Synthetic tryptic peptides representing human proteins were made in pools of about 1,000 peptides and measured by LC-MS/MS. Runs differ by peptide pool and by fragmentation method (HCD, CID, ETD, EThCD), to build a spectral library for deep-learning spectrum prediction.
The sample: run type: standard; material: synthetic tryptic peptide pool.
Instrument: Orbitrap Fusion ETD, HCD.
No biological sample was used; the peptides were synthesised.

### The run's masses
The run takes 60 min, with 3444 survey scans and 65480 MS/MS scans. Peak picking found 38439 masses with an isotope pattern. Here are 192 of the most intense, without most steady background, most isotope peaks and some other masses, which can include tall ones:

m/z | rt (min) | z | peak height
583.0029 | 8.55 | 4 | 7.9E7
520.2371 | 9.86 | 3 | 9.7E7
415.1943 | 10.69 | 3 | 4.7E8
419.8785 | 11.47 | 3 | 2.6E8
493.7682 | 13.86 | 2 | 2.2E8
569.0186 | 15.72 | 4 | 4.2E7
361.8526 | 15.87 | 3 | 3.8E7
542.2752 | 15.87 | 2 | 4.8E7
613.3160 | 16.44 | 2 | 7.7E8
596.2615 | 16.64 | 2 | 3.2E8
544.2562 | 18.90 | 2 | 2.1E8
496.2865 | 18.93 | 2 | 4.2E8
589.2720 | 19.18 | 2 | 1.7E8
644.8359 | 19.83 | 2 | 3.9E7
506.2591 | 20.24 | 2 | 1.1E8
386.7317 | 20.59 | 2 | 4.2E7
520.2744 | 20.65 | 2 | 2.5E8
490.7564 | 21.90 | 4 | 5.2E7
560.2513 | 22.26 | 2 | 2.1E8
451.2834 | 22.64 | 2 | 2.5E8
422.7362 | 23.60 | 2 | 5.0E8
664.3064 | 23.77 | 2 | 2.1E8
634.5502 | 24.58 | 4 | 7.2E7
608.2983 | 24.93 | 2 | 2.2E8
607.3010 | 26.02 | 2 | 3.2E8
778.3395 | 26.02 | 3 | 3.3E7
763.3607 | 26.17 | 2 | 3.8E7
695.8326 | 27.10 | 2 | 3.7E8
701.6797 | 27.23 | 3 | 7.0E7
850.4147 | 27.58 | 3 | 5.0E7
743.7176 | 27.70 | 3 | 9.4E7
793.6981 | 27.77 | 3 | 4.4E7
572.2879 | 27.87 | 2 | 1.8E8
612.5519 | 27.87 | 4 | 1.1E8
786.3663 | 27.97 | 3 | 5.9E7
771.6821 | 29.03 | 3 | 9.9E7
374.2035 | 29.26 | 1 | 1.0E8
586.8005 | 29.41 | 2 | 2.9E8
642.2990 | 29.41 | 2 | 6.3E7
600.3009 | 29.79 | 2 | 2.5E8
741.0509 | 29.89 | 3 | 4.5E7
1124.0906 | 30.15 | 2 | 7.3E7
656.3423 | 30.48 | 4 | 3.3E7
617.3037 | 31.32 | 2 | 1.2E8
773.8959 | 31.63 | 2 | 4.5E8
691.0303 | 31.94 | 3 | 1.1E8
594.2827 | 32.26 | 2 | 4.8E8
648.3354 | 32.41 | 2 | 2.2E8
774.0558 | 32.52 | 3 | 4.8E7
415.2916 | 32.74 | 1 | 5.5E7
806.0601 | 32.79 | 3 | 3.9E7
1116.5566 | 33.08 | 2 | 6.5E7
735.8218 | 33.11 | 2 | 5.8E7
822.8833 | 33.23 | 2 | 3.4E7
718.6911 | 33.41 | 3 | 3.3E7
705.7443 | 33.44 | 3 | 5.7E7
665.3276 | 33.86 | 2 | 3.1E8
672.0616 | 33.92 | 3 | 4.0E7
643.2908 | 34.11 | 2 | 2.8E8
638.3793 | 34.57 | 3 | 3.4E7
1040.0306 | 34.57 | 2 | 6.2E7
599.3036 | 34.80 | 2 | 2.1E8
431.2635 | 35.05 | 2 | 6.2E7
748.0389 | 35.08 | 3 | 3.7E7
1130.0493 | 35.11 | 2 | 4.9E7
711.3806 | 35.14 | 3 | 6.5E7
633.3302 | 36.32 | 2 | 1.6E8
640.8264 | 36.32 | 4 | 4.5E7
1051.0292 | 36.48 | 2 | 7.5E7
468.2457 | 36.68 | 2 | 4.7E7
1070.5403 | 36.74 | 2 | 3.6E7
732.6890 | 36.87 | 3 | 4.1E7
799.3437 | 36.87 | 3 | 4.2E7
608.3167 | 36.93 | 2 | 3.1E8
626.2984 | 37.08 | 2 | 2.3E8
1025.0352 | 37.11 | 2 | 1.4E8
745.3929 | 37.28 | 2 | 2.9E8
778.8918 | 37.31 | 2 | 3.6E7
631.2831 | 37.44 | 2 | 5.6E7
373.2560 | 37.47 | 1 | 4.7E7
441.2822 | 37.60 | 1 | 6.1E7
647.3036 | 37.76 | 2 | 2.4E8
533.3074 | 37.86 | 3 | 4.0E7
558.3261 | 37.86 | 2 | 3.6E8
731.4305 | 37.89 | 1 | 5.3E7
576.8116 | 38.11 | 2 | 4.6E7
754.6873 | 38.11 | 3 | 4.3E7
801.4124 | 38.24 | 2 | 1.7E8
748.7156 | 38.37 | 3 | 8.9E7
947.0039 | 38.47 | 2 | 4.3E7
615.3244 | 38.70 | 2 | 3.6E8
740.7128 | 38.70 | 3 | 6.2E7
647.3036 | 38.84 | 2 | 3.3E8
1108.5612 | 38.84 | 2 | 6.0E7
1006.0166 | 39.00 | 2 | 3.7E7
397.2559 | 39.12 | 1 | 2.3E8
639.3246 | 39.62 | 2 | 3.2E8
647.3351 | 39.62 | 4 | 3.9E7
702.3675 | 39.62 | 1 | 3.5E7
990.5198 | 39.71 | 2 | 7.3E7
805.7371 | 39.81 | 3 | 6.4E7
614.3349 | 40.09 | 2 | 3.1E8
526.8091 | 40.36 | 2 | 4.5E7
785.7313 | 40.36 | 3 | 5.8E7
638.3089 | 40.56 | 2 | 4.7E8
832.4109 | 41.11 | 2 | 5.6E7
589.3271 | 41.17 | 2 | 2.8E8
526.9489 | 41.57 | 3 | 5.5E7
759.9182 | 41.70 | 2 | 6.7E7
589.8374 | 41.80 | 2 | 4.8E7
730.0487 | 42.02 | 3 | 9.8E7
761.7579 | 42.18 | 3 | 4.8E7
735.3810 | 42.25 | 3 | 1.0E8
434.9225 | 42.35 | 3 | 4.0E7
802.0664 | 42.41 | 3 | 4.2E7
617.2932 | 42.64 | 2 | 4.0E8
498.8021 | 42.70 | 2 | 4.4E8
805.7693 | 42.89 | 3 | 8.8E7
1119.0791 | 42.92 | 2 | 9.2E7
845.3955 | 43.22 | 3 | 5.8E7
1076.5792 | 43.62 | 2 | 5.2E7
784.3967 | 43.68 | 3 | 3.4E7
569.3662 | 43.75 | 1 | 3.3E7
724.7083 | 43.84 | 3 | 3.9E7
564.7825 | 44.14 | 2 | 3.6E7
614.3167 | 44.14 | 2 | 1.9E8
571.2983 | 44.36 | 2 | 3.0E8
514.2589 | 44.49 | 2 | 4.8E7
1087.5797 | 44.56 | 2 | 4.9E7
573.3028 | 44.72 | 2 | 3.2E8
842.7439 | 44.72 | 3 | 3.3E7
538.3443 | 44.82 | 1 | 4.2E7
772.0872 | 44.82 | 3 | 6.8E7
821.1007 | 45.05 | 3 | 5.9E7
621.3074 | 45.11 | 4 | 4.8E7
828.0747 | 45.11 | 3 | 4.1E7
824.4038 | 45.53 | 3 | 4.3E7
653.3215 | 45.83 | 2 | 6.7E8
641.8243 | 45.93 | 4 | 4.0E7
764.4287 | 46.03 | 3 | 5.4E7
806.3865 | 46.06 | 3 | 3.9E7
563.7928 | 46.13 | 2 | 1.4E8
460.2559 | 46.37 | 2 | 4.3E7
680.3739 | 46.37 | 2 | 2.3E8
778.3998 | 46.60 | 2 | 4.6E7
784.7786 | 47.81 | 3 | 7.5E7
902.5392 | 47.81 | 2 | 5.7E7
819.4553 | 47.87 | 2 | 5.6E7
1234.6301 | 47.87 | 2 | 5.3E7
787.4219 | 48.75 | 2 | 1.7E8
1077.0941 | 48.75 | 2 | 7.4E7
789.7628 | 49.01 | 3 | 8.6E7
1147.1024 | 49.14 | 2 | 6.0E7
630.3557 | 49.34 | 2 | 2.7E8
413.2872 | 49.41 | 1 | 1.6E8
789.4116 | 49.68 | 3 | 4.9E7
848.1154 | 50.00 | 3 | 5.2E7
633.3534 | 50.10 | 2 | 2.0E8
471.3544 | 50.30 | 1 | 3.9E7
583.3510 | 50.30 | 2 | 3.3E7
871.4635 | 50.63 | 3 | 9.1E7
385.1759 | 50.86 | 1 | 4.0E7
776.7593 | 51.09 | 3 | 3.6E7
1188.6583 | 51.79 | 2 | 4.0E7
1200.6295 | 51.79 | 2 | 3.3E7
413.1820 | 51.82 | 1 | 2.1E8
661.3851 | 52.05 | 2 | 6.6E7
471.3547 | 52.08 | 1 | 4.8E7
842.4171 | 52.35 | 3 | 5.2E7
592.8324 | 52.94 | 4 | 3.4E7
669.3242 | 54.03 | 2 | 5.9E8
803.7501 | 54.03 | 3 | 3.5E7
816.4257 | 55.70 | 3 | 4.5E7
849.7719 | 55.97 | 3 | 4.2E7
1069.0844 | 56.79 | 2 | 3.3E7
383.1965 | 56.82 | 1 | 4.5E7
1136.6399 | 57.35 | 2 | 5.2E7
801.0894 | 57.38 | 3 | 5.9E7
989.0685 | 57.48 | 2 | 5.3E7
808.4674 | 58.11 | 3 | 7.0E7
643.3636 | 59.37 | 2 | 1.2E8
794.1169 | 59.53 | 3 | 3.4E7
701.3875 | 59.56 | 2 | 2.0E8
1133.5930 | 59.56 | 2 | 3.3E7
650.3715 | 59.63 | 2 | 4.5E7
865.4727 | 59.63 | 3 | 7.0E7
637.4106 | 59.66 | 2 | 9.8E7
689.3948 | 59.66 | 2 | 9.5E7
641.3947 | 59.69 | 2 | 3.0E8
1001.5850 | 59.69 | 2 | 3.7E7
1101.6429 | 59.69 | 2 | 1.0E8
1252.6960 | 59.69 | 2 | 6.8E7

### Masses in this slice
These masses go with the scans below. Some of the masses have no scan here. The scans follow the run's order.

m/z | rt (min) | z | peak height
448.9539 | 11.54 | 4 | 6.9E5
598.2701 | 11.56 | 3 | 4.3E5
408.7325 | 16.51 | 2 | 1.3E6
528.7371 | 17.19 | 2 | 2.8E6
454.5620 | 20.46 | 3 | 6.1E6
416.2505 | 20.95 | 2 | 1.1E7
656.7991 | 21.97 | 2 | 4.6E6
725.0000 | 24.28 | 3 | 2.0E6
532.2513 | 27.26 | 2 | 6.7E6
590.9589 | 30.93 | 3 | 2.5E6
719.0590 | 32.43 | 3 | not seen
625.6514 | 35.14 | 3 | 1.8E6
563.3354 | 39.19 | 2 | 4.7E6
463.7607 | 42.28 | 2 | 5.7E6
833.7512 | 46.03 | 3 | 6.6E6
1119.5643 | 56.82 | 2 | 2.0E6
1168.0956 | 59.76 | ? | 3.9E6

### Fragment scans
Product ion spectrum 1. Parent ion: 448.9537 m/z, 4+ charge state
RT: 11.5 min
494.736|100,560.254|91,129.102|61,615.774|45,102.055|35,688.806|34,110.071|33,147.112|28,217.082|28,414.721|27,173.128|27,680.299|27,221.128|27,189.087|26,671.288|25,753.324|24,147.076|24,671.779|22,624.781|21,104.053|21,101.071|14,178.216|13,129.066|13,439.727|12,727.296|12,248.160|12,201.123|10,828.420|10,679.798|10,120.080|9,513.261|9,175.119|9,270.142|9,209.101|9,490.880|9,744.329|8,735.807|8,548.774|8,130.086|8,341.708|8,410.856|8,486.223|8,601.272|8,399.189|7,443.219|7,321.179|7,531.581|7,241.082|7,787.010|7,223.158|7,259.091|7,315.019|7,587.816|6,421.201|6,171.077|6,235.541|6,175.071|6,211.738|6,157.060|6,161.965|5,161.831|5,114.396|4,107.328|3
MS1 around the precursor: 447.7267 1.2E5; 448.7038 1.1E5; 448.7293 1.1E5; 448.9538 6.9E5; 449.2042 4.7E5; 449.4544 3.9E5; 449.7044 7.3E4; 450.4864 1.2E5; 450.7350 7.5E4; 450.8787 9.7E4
Peak labels: {"147.112": "y1 +K", "248.160": "y2 +T", "828.420": "y7", "414.721": "y7(2+)", "494.736": "y8(2+) +C[+57.0215]", "560.254": "y9(2+) +M", "688.806": "y11(2+) +EQ", "753.324": "y12(2+) +E", "201.123": "b2 +LS", "129.102": "y1-18", "130.086": "y1-17", "486.223": "y8-17(2+)", "615.774": "y10-17(2+)", "679.798": "y11-18(2+)", "680.299": "y11-17(2+)", "744.329": "y12-18(2+)", "270.142": "b3-18", "399.189": "b4-18", "173.128": "a2", "147.076": "SS-28 internal", "157.060": "SS-18 internal", "175.071": "SS internal", "189.087": "SE-28 internal", "217.082": "SE internal", "241.082": "EE-18 internal", "259.091": "EE internal", "101.071": "imm Q", "102.055": "imm E", "104.053": "imm M", "110.071": "imm H"}
Proposed peptide: LSSEEQMC[+57.0215]GTHRETK
Certainty: secure, 99%

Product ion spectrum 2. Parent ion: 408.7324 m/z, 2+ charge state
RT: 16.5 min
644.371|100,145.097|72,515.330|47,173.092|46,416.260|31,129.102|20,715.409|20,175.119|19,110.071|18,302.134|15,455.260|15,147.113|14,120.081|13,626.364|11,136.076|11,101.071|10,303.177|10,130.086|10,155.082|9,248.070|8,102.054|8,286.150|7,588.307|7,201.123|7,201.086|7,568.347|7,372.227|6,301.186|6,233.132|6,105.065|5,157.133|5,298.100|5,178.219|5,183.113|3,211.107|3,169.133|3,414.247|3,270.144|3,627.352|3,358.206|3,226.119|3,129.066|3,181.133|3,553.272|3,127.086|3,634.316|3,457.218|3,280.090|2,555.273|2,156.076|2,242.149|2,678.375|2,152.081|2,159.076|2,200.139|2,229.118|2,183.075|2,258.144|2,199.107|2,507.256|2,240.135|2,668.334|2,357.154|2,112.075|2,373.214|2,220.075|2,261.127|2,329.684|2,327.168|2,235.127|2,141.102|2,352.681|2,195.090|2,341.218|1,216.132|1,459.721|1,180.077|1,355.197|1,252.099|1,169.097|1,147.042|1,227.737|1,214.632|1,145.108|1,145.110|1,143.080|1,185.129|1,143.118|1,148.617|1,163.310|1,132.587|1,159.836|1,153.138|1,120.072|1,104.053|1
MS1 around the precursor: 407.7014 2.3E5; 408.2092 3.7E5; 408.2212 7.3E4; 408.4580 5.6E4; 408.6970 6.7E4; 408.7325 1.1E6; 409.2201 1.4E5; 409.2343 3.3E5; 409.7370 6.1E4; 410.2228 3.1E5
Peak labels: {"175.119": "y1 +R", "303.177": "y2 +Q", "416.260": "y3 +L", "515.330": "y4 +V", "644.371": "y5 +E", "715.409": "y6 +A", "358.206": "y6(2+)", "173.092": "b2 +TA", "302.134": "b3 +E", "286.150": "y2-17", "626.364": "y5-18", "155.082": "b2-18", "145.097": "a2", "183.075": "AE-18 internal", "201.086": "AE internal", "201.123": "EV-28 internal", "211.107": "EV-18 internal", "229.118": "EV internal", "242.149": "LQ internal", "341.218": "VLQ internal", "101.071": "imm Q", "102.054": "imm E"}
Proposed peptide: TAEVLQR
Certainty: secure, 98%

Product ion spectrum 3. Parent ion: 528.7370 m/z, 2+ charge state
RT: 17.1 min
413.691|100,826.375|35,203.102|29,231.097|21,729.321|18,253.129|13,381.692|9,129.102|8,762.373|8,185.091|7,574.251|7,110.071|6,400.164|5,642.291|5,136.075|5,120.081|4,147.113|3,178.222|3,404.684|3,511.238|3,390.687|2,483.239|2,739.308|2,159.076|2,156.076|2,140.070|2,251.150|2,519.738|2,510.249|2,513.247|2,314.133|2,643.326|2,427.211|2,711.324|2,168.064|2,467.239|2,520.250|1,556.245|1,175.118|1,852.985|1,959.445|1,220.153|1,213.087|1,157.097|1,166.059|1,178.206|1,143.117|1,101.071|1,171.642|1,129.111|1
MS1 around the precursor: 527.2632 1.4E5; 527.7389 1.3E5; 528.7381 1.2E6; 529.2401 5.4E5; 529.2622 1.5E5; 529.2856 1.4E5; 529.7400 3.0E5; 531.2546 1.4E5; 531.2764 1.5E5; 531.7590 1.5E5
Peak labels: {"156.076": "y1 +H", "253.129": "y2 +P", "400.164": "y3 +M[+15.9949]", "513.247": "y4 +I", "642.291": "y5 +E", "729.321": "y6 +S", "826.375": "y7 +P", "413.691": "y7(2+)", "231.097": "b2 +TE", "762.373": "y7-64", "381.692": "y7-64(2+)", "404.684": "y7-18(2+)", "213.087": "b2-18", "203.102": "a2", "157.097": "PS-28 internal", "185.091": "PS internal", "314.133": "EPS internal", "427.211": "PSEI internal", "574.251": "PSEIM[+15.9949] internal", "110.071": "imm H"}
Proposed peptide: TEPSEIM[+15.9949]PH
Certainty: secure, 99%

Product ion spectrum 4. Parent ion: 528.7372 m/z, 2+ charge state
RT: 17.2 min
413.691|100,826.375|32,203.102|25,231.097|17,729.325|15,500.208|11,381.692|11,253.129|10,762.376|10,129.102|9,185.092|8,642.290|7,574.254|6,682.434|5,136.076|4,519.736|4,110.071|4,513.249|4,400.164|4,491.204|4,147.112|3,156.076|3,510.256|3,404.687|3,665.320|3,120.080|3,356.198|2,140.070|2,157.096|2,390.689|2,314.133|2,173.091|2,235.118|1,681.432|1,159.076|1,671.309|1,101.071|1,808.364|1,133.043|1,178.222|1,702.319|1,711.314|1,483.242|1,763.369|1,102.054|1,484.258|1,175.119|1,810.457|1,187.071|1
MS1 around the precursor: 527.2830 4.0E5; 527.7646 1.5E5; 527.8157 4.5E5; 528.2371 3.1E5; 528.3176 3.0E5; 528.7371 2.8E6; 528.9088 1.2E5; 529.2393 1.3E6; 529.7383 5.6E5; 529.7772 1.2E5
The same precursor as scan 3 and at about the same time. Recurring here: that scan's y1, y2, y3, y4, y5, y6, y7 and y7(2+).
Peak labels: {"156.076": "y1 +H", "253.129": "y2 +P", "400.164": "y3 +M[+15.9949]", "513.249": "y4 +I", "642.290": "y5 +E", "729.325": "y6 +S", "826.375": "y7 +P", "413.691": "y7(2+)", "231.097": "b2 +TE", "235.118": "y2-18", "665.320": "y6-64", "711.314": "y6-18", "762.376": "y7-64", "808.364": "y7-18", "381.692": "y7-64(2+)", "404.687": "y7-18(2+)", "203.102": "a2", "519.736": "parent-18(2+)", "157.096": "PS-28 internal", "185.092": "PS internal", "314.133": "EPS internal", "574.254": "PSEIM[+15.9949] internal", "671.309": "PSEIM[+15.9949]P internal", "102.054": "imm E", "110.071": "imm H", "763.369": "y7-64 isotope"}
Proposed peptide: TEPSEIM[+15.9949]PH
Certainty: secure, 99%

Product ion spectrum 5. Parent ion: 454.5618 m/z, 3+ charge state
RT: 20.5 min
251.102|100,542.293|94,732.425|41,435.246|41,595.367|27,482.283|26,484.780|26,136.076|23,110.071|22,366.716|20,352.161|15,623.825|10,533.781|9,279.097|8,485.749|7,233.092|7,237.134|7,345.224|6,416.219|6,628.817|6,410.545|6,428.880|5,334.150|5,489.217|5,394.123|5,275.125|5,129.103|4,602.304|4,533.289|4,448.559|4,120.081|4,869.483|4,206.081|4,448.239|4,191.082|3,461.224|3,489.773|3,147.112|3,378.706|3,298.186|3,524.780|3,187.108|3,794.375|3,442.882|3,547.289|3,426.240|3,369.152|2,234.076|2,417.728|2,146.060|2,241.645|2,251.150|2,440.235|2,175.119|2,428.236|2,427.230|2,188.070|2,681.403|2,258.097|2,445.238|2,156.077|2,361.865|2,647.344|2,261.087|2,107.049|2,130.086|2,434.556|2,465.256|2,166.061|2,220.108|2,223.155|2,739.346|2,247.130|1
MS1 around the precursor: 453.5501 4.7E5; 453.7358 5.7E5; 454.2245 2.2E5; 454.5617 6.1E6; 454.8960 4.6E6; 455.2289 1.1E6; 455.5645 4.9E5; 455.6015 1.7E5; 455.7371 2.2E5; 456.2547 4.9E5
Peak labels: {"345.224": "y3 +RGL", "482.283": "y4 +H", "241.645": "y4(2+)", "595.367": "y5 +L", "298.186": "y5(2+)", "732.425": "y6 +H", "366.716": "y6(2+)", "869.483": "y7 +H", "435.246": "y7(2+)", "484.780": "y8(2+) +V", "542.293": "y9(2+) +D", "361.865": "y9(3+)", "623.825": "y10(2+) +Y", "416.219": "y10(3+)", "279.097": "b2 +DY", "394.123": "b3 +D", "465.256": "y4-17", "533.289": "y9-18(2+)", "533.781": "y9-17(2+)", "261.087": "b2-18", "251.102": "a2", "448.559": "parent-18(3+)", "223.155": "HL-28 internal", "237.134": "VH internal", "247.130": "HH-28 internal", "251.150": "HL internal", "275.125": "HH internal", "352.161": "DVH internal", "489.217": "DVHH internal", "110.071": "imm H", "136.076": "imm Y"}
Proposed peptide: DYDVHHLHRGL
Certainty: secure, 99%

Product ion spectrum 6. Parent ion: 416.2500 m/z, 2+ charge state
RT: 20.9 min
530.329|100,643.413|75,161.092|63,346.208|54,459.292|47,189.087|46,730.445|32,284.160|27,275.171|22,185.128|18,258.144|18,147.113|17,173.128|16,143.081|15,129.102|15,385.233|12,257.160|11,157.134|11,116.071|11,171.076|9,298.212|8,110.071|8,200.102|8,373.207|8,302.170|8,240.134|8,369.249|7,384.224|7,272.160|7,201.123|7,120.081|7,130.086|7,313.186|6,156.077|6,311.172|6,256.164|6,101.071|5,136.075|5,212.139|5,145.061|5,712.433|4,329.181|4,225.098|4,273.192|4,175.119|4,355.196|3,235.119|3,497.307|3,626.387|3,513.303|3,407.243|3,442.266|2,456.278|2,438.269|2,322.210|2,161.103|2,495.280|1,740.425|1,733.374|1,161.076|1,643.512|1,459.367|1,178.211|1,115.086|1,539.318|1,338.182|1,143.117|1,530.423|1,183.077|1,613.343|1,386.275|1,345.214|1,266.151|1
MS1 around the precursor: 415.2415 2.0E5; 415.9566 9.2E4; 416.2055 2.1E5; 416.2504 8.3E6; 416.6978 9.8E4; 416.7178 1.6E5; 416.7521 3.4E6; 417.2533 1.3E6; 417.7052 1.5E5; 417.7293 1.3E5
Peak labels: {"147.113": "y1 +K", "275.171": "y2 +Q", "346.208": "y3 +A", "459.292": "y4 +I", "530.329": "y5 +A", "643.413": "y6 +L", "322.210": "y6(2+)", "730.445": "y7 +S", "189.087": "b2 +TS", "302.170": "b3 +L", "373.207": "b4 +A", "129.102": "y1-18", "130.086": "y1-17", "257.160": "y2-18", "258.144": "y2-17", "329.181": "y3-17", "442.266": "y4-17", "513.303": "y5-17", "626.387": "y6-17", "712.433": "y7-18", "171.076": "b2-18", "284.160": "b3-18", "355.196": "b4-18", "539.318": "b6-18", "161.092": "a2", "345.214": "a4", "407.243": "parent-18(2+)", "157.134": "LA-28 internal", "173.128": "SL-28 internal", "185.128": "LA internal", "200.102": "AQ internal", "201.123": "SL internal", "256.164": "AIA internal", "272.160": "SLA internal", "298.212": "LAI internal", "313.186": "IAQ internal", "369.249": "LAIA internal", "384.224": "AIAQ internal", "101.071": "imm Q"}
Proposed peptide: TSLAIAQK
Certainty: secure, 99%

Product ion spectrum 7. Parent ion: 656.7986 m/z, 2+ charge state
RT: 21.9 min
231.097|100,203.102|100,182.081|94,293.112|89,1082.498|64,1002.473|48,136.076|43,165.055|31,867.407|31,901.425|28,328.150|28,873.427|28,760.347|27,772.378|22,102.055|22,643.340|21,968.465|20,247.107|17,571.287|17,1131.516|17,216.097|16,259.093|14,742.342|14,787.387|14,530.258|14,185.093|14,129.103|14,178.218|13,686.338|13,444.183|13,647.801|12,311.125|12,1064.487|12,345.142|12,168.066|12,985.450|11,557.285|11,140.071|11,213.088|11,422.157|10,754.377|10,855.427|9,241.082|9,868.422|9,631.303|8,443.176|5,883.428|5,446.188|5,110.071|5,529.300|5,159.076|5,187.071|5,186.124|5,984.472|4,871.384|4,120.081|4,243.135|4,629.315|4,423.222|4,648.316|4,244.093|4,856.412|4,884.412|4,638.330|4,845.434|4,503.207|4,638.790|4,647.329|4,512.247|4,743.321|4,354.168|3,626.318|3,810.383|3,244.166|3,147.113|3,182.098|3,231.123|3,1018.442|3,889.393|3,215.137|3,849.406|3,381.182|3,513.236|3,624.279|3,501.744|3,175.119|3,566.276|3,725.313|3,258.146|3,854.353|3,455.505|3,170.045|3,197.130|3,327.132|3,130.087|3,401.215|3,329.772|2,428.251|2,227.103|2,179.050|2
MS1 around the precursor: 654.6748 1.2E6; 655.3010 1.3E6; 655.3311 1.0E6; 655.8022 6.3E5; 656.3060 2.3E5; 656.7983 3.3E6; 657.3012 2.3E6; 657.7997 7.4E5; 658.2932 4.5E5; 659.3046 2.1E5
Peak labels: {"182.081": "y1 +Y", "311.125": "y2 +E", "810.383": "y6", "867.407": "y7 +G", "968.465": "y8 +T", "1082.498": "y9 +N", "231.097": "b2 +TE", "345.142": "b3 +N", "446.188": "b4 +T", "503.207": "b5 +G", "631.303": "b6 +K", "760.347": "b7 +E", "873.427": "b8 +I", "1002.473": "b9 +E", "501.744": "b9(2+)", "1131.516": "b10 +E", "293.112": "y2-18", "422.157": "y3-18", "849.406": "y7-18", "1064.487": "y9-18", "213.088": "b2-18", "327.132": "b3-18", "742.342": "b7-18", "743.321": "b7-17", "855.427": "b8-18", "856.412": "b8-17", "984.472": "b9-18", "985.450": "b9-17", "203.102": "a2", "845.434": "a8", "647.801": "parent-18(2+)", "159.076": "TG internal", "186.124": "GK internal", "215.137": "EI-28 internal", "216.097": "NT internal", "241.082": "EE-18 internal", "243.135": "EI internal", "244.093": "EN internal", "258.146": "KE internal", "259.093": "EE internal", "401.215": "NTGK internal", "428.251": "GKEI internal", "102.055": "imm E", "136.076": "imm Y", "868.422": "y7 isotope"}
Proposed peptide: TENTGKEIEEY
Certainty: secure, 99%

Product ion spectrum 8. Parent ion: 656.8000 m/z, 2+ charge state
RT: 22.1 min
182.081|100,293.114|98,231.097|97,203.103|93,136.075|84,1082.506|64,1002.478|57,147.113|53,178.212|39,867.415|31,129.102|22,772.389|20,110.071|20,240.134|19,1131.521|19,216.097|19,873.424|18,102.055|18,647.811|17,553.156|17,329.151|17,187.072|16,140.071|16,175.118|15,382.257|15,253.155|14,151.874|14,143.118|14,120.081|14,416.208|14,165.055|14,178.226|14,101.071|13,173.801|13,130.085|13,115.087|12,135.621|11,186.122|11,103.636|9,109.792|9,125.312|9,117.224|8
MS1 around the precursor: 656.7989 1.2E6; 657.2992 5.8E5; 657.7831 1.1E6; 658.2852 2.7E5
Same precursor as scan 7 and at about the same time. Recurring here: that scan's b2, b8, b9, b10, y1, y7 and y9.
Peak labels: {"182.081": "y1 +Y", "867.415": "y7", "1082.506": "y9 +NT", "231.097": "b2 +TE", "873.424": "b8", "1002.478": "b9 +E", "1131.521": "b10 +E", "293.114": "y2-18", "203.103": "a2", "186.122": "GK internal", "216.097": "NT internal", "102.055": "imm E", "136.075": "imm Y"}
Proposed peptide: TENTGKEIEEY
Certainty: secure, 99%

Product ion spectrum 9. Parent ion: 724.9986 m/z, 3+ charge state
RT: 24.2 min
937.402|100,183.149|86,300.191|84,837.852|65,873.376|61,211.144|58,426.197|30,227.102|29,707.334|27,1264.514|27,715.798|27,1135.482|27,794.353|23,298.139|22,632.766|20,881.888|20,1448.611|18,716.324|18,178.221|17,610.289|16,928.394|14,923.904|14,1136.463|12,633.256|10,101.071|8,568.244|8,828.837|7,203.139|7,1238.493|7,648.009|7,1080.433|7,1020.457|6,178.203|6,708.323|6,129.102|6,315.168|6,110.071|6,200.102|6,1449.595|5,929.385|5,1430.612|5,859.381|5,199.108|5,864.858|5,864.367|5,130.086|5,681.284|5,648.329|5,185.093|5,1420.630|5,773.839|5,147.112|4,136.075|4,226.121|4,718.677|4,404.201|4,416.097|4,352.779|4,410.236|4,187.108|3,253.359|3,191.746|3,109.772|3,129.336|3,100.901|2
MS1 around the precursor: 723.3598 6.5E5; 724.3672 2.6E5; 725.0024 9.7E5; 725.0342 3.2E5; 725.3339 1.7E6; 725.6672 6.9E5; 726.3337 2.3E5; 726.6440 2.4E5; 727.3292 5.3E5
Peak labels: {"203.139": "y2 +IA", "300.191": "y3 +P", "707.334": "b5", "794.353": "b6 +S", "1020.457": "b8 +PE", "1135.482": "b9 +D", "568.244": "b9(2+)", "1264.514": "b10 +E", "632.766": "b10(2+)", "681.284": "b11(2+) +P", "1448.611": "b12 +S", "837.852": "b14(2+) +PE", "873.376": "b15(2+) +A", "937.402": "b16(2+) +Q", "410.236": "y4-18", "1430.612": "b12-18", "715.798": "b12-18(2+)", "828.837": "b14-18(2+)", "864.367": "b15-18(2+)", "864.858": "b15-17(2+)", "928.394": "b16-18(2+)", "1420.630": "a12", "183.149": "PI-28 internal", "185.093": "SP internal", "199.108": "PE-28 internal", "200.102": "AQ internal", "211.144": "PI internal", "226.121": "QP internal", "227.102": "PE internal", "298.139": "PEA internal", "426.197": "PEAQ internal", "610.289": "PSPEAQ internal", "101.071": "imm Q", "110.071": "imm H", "136.075": "imm Y", "1449.595": "b12 isotope"}
Proposed peptide: YSRHYSPEDEPSPEAQPIA
Certainty: secure, 99%

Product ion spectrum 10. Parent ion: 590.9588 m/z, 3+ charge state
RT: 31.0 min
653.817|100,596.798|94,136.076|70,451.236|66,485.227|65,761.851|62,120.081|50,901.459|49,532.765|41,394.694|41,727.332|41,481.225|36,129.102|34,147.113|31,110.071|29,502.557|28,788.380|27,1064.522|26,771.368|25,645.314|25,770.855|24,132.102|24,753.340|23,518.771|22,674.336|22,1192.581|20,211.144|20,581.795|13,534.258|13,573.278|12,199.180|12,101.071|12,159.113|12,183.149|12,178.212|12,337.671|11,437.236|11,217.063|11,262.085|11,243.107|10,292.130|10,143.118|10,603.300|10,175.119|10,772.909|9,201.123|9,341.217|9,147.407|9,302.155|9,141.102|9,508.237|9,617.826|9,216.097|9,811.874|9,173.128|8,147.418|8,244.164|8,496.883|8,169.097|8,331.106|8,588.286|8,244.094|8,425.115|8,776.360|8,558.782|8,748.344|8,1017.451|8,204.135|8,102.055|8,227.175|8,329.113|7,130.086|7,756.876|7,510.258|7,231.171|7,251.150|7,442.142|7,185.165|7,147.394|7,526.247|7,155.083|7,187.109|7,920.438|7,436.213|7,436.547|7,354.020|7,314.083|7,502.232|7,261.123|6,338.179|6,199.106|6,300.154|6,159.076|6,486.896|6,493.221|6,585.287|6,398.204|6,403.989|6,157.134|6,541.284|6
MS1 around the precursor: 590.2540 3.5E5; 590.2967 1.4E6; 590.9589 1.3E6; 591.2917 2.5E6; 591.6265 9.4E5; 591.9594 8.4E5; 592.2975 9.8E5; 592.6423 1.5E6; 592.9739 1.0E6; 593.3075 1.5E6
Peak labels: {"132.102": "y1 +L", "231.171": "y2 +V", "216.097": "b2 +TN", "603.300": "b5 +HHL", "302.155": "b5(2+)", "674.336": "b6 +A", "337.671": "b6(2+)", "788.380": "b7 +N", "394.694": "b7(2+)", "901.459": "b8 +L", "451.236": "b8(2+)", "1064.522": "b9 +Y", "532.765": "b9(2+)", "1192.581": "b10 +Q", "596.798": "b10(2+)", "653.817": "b11(2+) +N", "727.332": "b12(2+) +M[+15.9949]", "770.855": "b13(2+) +S", "771.368": "b7-17", "588.286": "b10-17(2+)", "645.314": "b11-17(2+)", "761.851": "b13-18(2+)", "811.874": "b14-17(2+)", "585.287": "parent-17(3+)", "159.113": "SV-28 internal", "169.097": "SV-18 internal", "187.109": "SV internal", "243.107": "QN internal", "251.150": "HL internal", "262.085": "NM[+15.9949] internal", "292.130": "YQ internal", "101.071": "imm Q", "110.071": "imm H", "136.076": "imm Y", "338.179": "b6(2+) isotope"}
Proposed peptide: TNHHLANLYQNM[+15.9949]SVL
Certainty: secure, 99%

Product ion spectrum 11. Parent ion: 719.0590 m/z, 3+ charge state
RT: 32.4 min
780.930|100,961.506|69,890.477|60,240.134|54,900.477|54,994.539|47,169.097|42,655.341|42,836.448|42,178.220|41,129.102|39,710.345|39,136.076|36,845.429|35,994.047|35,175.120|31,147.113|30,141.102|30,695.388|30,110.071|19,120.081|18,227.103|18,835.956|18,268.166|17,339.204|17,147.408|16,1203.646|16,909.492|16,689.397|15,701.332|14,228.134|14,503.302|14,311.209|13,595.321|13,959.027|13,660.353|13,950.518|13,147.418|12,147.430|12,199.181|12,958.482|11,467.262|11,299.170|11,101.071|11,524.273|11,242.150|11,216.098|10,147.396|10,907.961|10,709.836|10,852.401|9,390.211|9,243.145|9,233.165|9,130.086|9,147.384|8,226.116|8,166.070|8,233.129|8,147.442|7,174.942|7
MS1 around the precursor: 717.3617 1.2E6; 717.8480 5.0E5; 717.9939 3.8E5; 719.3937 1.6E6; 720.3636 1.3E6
Peak labels: {"175.120": "y1 +R", "390.211": "y3 +QS", "689.397": "y6 +SVL", "890.477": "y8 +SN", "961.506": "y9 +A", "1203.646": "y11 +NK", "780.930": "y14(2+) +PFI", "994.047": "y18(2+)", "695.388": "y19(3+) +P", "169.097": "b2 +AP", "240.134": "b3 +A", "339.204": "b4 +V", "467.262": "b5 +Q", "595.321": "b6 +Q", "243.145": "y4-18(2+)", "835.956": "y15-18(2+)", "836.448": "y15-17(2+)", "900.477": "y16-17(2+)", "141.102": "a2", "311.209": "a4", "216.098": "QS internal", "226.116": "QP internal", "228.134": "VQ internal", "242.150": "LQ internal", "268.166": "PAV internal", "299.170": "AVQ internal", "503.302": "FINK internal", "101.071": "imm Q", "120.081": "imm F", "994.539": "y18(2+) isotope"}
Proposed peptide: APAVQQPFINKASNSVLQSR
Certainty: secure, 99%

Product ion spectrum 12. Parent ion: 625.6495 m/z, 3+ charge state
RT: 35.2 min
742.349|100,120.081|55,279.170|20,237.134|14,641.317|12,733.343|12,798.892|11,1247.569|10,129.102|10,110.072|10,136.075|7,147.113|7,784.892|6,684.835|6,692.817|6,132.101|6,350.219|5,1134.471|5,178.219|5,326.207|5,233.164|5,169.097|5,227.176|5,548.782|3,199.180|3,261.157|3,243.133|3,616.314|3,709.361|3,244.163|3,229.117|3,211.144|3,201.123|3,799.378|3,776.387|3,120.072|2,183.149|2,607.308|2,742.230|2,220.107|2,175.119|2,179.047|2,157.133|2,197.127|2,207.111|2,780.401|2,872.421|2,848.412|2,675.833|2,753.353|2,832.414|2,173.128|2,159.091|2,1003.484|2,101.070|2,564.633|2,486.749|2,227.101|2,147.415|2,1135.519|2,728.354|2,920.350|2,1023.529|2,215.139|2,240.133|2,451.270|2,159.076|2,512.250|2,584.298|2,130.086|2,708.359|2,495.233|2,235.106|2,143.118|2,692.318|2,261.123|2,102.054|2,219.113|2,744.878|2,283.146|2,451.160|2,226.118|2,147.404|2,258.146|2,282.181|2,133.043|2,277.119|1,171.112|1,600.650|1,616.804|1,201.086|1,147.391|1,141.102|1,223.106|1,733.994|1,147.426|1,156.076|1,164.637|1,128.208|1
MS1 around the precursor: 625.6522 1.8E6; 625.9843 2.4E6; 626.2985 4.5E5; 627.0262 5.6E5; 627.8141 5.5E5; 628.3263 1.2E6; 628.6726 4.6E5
Peak labels: {"132.101": "y1 +L", "279.170": "y2 +F", "708.359": "y6", "237.134": "b2 +VH", "350.219": "b3 +I", "451.270": "b4 +T", "548.782": "b9(2+)", "584.298": "b10(2+) +A", "641.317": "b11(2+) +N", "684.835": "b12(2+) +S", "742.349": "b13(2+) +D", "798.892": "b14(2+) +I", "872.421": "b15(2+) +F", "261.157": "y2-18", "675.833": "b12-18(2+)", "733.343": "b13-18(2+)", "197.127": "IT-18 internal", "201.086": "EA internal", "201.123": "DI-28 internal", "215.139": "IT internal", "229.117": "DI internal", "102.054": "imm E", "110.072": "imm H", "120.081": "imm F"}
Proposed peptide: VHITLHHEEANSDIFL
Certainty: secure, 99%

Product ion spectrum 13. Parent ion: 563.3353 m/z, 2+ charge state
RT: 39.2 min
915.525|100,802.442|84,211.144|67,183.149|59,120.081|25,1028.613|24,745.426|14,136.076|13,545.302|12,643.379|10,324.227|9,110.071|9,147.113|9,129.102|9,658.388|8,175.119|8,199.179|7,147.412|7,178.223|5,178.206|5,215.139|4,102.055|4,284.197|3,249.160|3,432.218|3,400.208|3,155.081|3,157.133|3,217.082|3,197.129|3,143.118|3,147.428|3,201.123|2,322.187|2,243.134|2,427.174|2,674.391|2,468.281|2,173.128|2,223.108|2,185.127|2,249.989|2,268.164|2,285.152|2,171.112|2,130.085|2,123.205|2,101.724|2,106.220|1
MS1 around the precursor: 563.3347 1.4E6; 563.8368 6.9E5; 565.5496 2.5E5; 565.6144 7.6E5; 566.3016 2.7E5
Peak labels: {"175.119": "y1 +R", "432.218": "y3 +QE", "545.302": "y4 +I", "658.388": "y5 +L", "745.426": "y6 +S", "802.442": "y7 +G", "915.525": "y8 +I", "1028.613": "y9 +L", "211.144": "b2 +PL", "324.227": "b3 +I", "468.281": "b5 +GS", "183.149": "a2", "143.118": "IG-28 internal", "171.112": "IG internal", "173.128": "SL-28 internal", "201.123": "SL internal", "284.197": "LIG internal", "102.055": "imm E"}
Proposed peptide: PLIGSLIQER
Certainty: uncertain, 50%
Lower-ranked matches: PLIGSLLQER - uncertain, 50%
The I/L forms fit the peaks equally well.

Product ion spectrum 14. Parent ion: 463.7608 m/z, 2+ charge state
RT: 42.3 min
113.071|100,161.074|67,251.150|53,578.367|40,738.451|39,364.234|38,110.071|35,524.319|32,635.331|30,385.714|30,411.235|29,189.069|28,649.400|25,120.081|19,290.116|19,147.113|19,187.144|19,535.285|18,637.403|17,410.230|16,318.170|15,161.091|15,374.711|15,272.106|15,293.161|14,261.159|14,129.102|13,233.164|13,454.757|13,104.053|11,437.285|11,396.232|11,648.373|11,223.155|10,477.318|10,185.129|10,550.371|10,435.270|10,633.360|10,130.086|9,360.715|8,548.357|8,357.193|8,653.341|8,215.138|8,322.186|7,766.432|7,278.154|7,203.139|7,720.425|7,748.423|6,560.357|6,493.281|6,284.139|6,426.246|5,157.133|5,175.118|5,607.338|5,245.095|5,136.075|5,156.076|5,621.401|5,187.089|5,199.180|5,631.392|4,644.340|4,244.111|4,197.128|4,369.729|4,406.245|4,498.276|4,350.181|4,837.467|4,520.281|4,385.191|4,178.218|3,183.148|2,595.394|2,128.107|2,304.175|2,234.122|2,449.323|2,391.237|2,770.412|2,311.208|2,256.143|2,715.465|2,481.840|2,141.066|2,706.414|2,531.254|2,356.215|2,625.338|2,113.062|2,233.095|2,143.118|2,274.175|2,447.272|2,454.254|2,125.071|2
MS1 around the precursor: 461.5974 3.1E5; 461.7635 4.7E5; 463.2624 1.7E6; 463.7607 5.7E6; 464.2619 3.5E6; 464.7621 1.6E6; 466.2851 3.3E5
Peak labels: {"161.091": "y2 +AA", "274.175": "y3 +L", "411.235": "y4 +H", "524.319": "y5 +L", "637.403": "y6 +L", "738.451": "y7 +T", "369.729": "y7(2+)", "189.069": "b2 +GM", "290.116": "b3 +T", "653.341": "b6 +LLH", "766.432": "b7 +L", "837.467": "b8 +A", "426.246": "y8-18(2+)", "272.106": "b3-18", "385.191": "b4-18", "498.276": "b5-18", "635.331": "b6-18", "318.170": "b6-18(2+)", "748.423": "b7-18", "374.711": "b7-18(2+)", "410.230": "b8-18(2+)", "161.074": "a2", "454.757": "parent-18(2+)", "322.186": "HLA internal", "364.234": "LLH internal", "435.270": "LHLA internal", "477.318": "LLHL internal", "104.053": "imm M", "110.071": "imm H"}
Proposed peptide: GMTLLHLAA
Certainty: secure, 99%

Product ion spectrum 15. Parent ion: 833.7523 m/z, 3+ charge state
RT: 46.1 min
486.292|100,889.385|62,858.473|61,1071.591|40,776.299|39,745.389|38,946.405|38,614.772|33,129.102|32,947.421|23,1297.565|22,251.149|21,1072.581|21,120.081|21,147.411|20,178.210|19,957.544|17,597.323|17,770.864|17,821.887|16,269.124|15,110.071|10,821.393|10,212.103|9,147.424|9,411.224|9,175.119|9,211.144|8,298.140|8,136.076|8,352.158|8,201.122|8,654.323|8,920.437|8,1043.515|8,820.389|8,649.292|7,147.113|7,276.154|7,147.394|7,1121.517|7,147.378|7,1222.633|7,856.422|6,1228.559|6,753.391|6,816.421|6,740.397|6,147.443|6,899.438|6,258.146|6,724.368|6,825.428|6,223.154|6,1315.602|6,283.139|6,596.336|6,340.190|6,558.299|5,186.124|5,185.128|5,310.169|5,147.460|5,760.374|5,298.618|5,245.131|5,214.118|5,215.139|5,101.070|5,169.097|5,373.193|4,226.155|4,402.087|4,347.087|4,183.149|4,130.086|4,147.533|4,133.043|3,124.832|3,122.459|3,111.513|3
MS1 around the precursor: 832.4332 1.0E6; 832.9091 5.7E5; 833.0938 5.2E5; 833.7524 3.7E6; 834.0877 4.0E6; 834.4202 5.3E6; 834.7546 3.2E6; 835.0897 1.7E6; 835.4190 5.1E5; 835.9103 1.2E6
Peak labels: {"147.113": "y1 +K", "276.154": "y2 +E", "486.292": "y4 +PL", "745.389": "y6 +MQ", "373.193": "y6(2+)", "858.473": "y7 +I", "957.544": "y8 +V", "1071.591": "y9 +N", "251.149": "b2 +HL", "776.299": "b6", "889.385": "b7 +I", "946.405": "b8 +G", "1228.559": "b11 +PNA", "614.772": "b11(2+)", "821.393": "b15(2+)", "129.102": "y1-18", "130.086": "y1-17", "258.146": "y2-18", "596.336": "y5-18", "597.323": "y5-17", "1297.565": "b12-18", "649.292": "b12-18(2+)", "223.154": "a2", "183.149": "PL-28 internal", "186.124": "NV-28 internal", "201.122": "LS internal", "211.144": "PL internal", "212.103": "PN internal", "214.118": "NV internal", "245.131": "IM internal", "269.124": "GPN internal", "283.139": "PNA internal", "340.190": "PLE internal", "101.070": "imm Q", "110.071": "imm H", "133.043": "imm C(cam)", "136.076": "imm Y", "821.887": "b15(2+) isotope", "947.421": "b8 isotope", "1072.581": "y9 isotope"}
Proposed peptide: HLSDYC[+57.0215]IGPNASINVIMQPLEK
Certainty: secure, 99%

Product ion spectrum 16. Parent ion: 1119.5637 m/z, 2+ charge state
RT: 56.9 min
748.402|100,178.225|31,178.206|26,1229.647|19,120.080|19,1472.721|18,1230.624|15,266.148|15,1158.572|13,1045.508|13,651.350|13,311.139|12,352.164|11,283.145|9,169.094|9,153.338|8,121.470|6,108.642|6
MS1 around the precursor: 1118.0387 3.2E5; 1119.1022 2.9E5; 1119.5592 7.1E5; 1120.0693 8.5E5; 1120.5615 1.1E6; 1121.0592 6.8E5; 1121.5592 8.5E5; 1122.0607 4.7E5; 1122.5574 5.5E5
Peak labels: {"651.350": "y6", "748.402": "y7 +P", "311.139": "b2 +YF", "1045.508": "b9", "1472.721": "b14-18", "283.145": "a2", "169.094": "PA internal", "266.148": "PPA internal", "352.164": "FGF internal", "120.080": "imm F"}
Proposed peptide: YFAQVGLEHLASSSPPAFGFL
Certainty: probable, 90%

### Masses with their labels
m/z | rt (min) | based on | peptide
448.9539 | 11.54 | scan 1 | LSSEEQMC[+57.0215]GTHRETK
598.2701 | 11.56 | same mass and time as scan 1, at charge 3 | LSSEEQMC[+57.0215]GTHRETK
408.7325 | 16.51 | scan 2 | TAEVLQR
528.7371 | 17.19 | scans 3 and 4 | TEPSEIM[+15.9949]PH
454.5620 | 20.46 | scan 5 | DYDVHHLHRGL
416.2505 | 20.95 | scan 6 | TSLAIAQK
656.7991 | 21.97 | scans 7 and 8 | TENTGKEIEEY
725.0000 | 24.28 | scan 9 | YSRHYSPEDEPSPEAQPIA
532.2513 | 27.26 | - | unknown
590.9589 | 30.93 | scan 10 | TNHHLANLYQNM[+15.9949]SVL
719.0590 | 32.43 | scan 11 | APAVQQPFINKASNSVLQSR
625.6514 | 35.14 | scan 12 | VHITLHHEEANSDIFL
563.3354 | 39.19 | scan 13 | PLIGSLIQER (I or L uncertain)
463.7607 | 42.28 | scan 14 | GMTLLHLAA
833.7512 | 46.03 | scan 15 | HLSDYC[+57.0215]IGPNASINVIMQPLEK
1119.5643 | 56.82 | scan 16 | YFAQVGLEHLASSSPPAFGFL
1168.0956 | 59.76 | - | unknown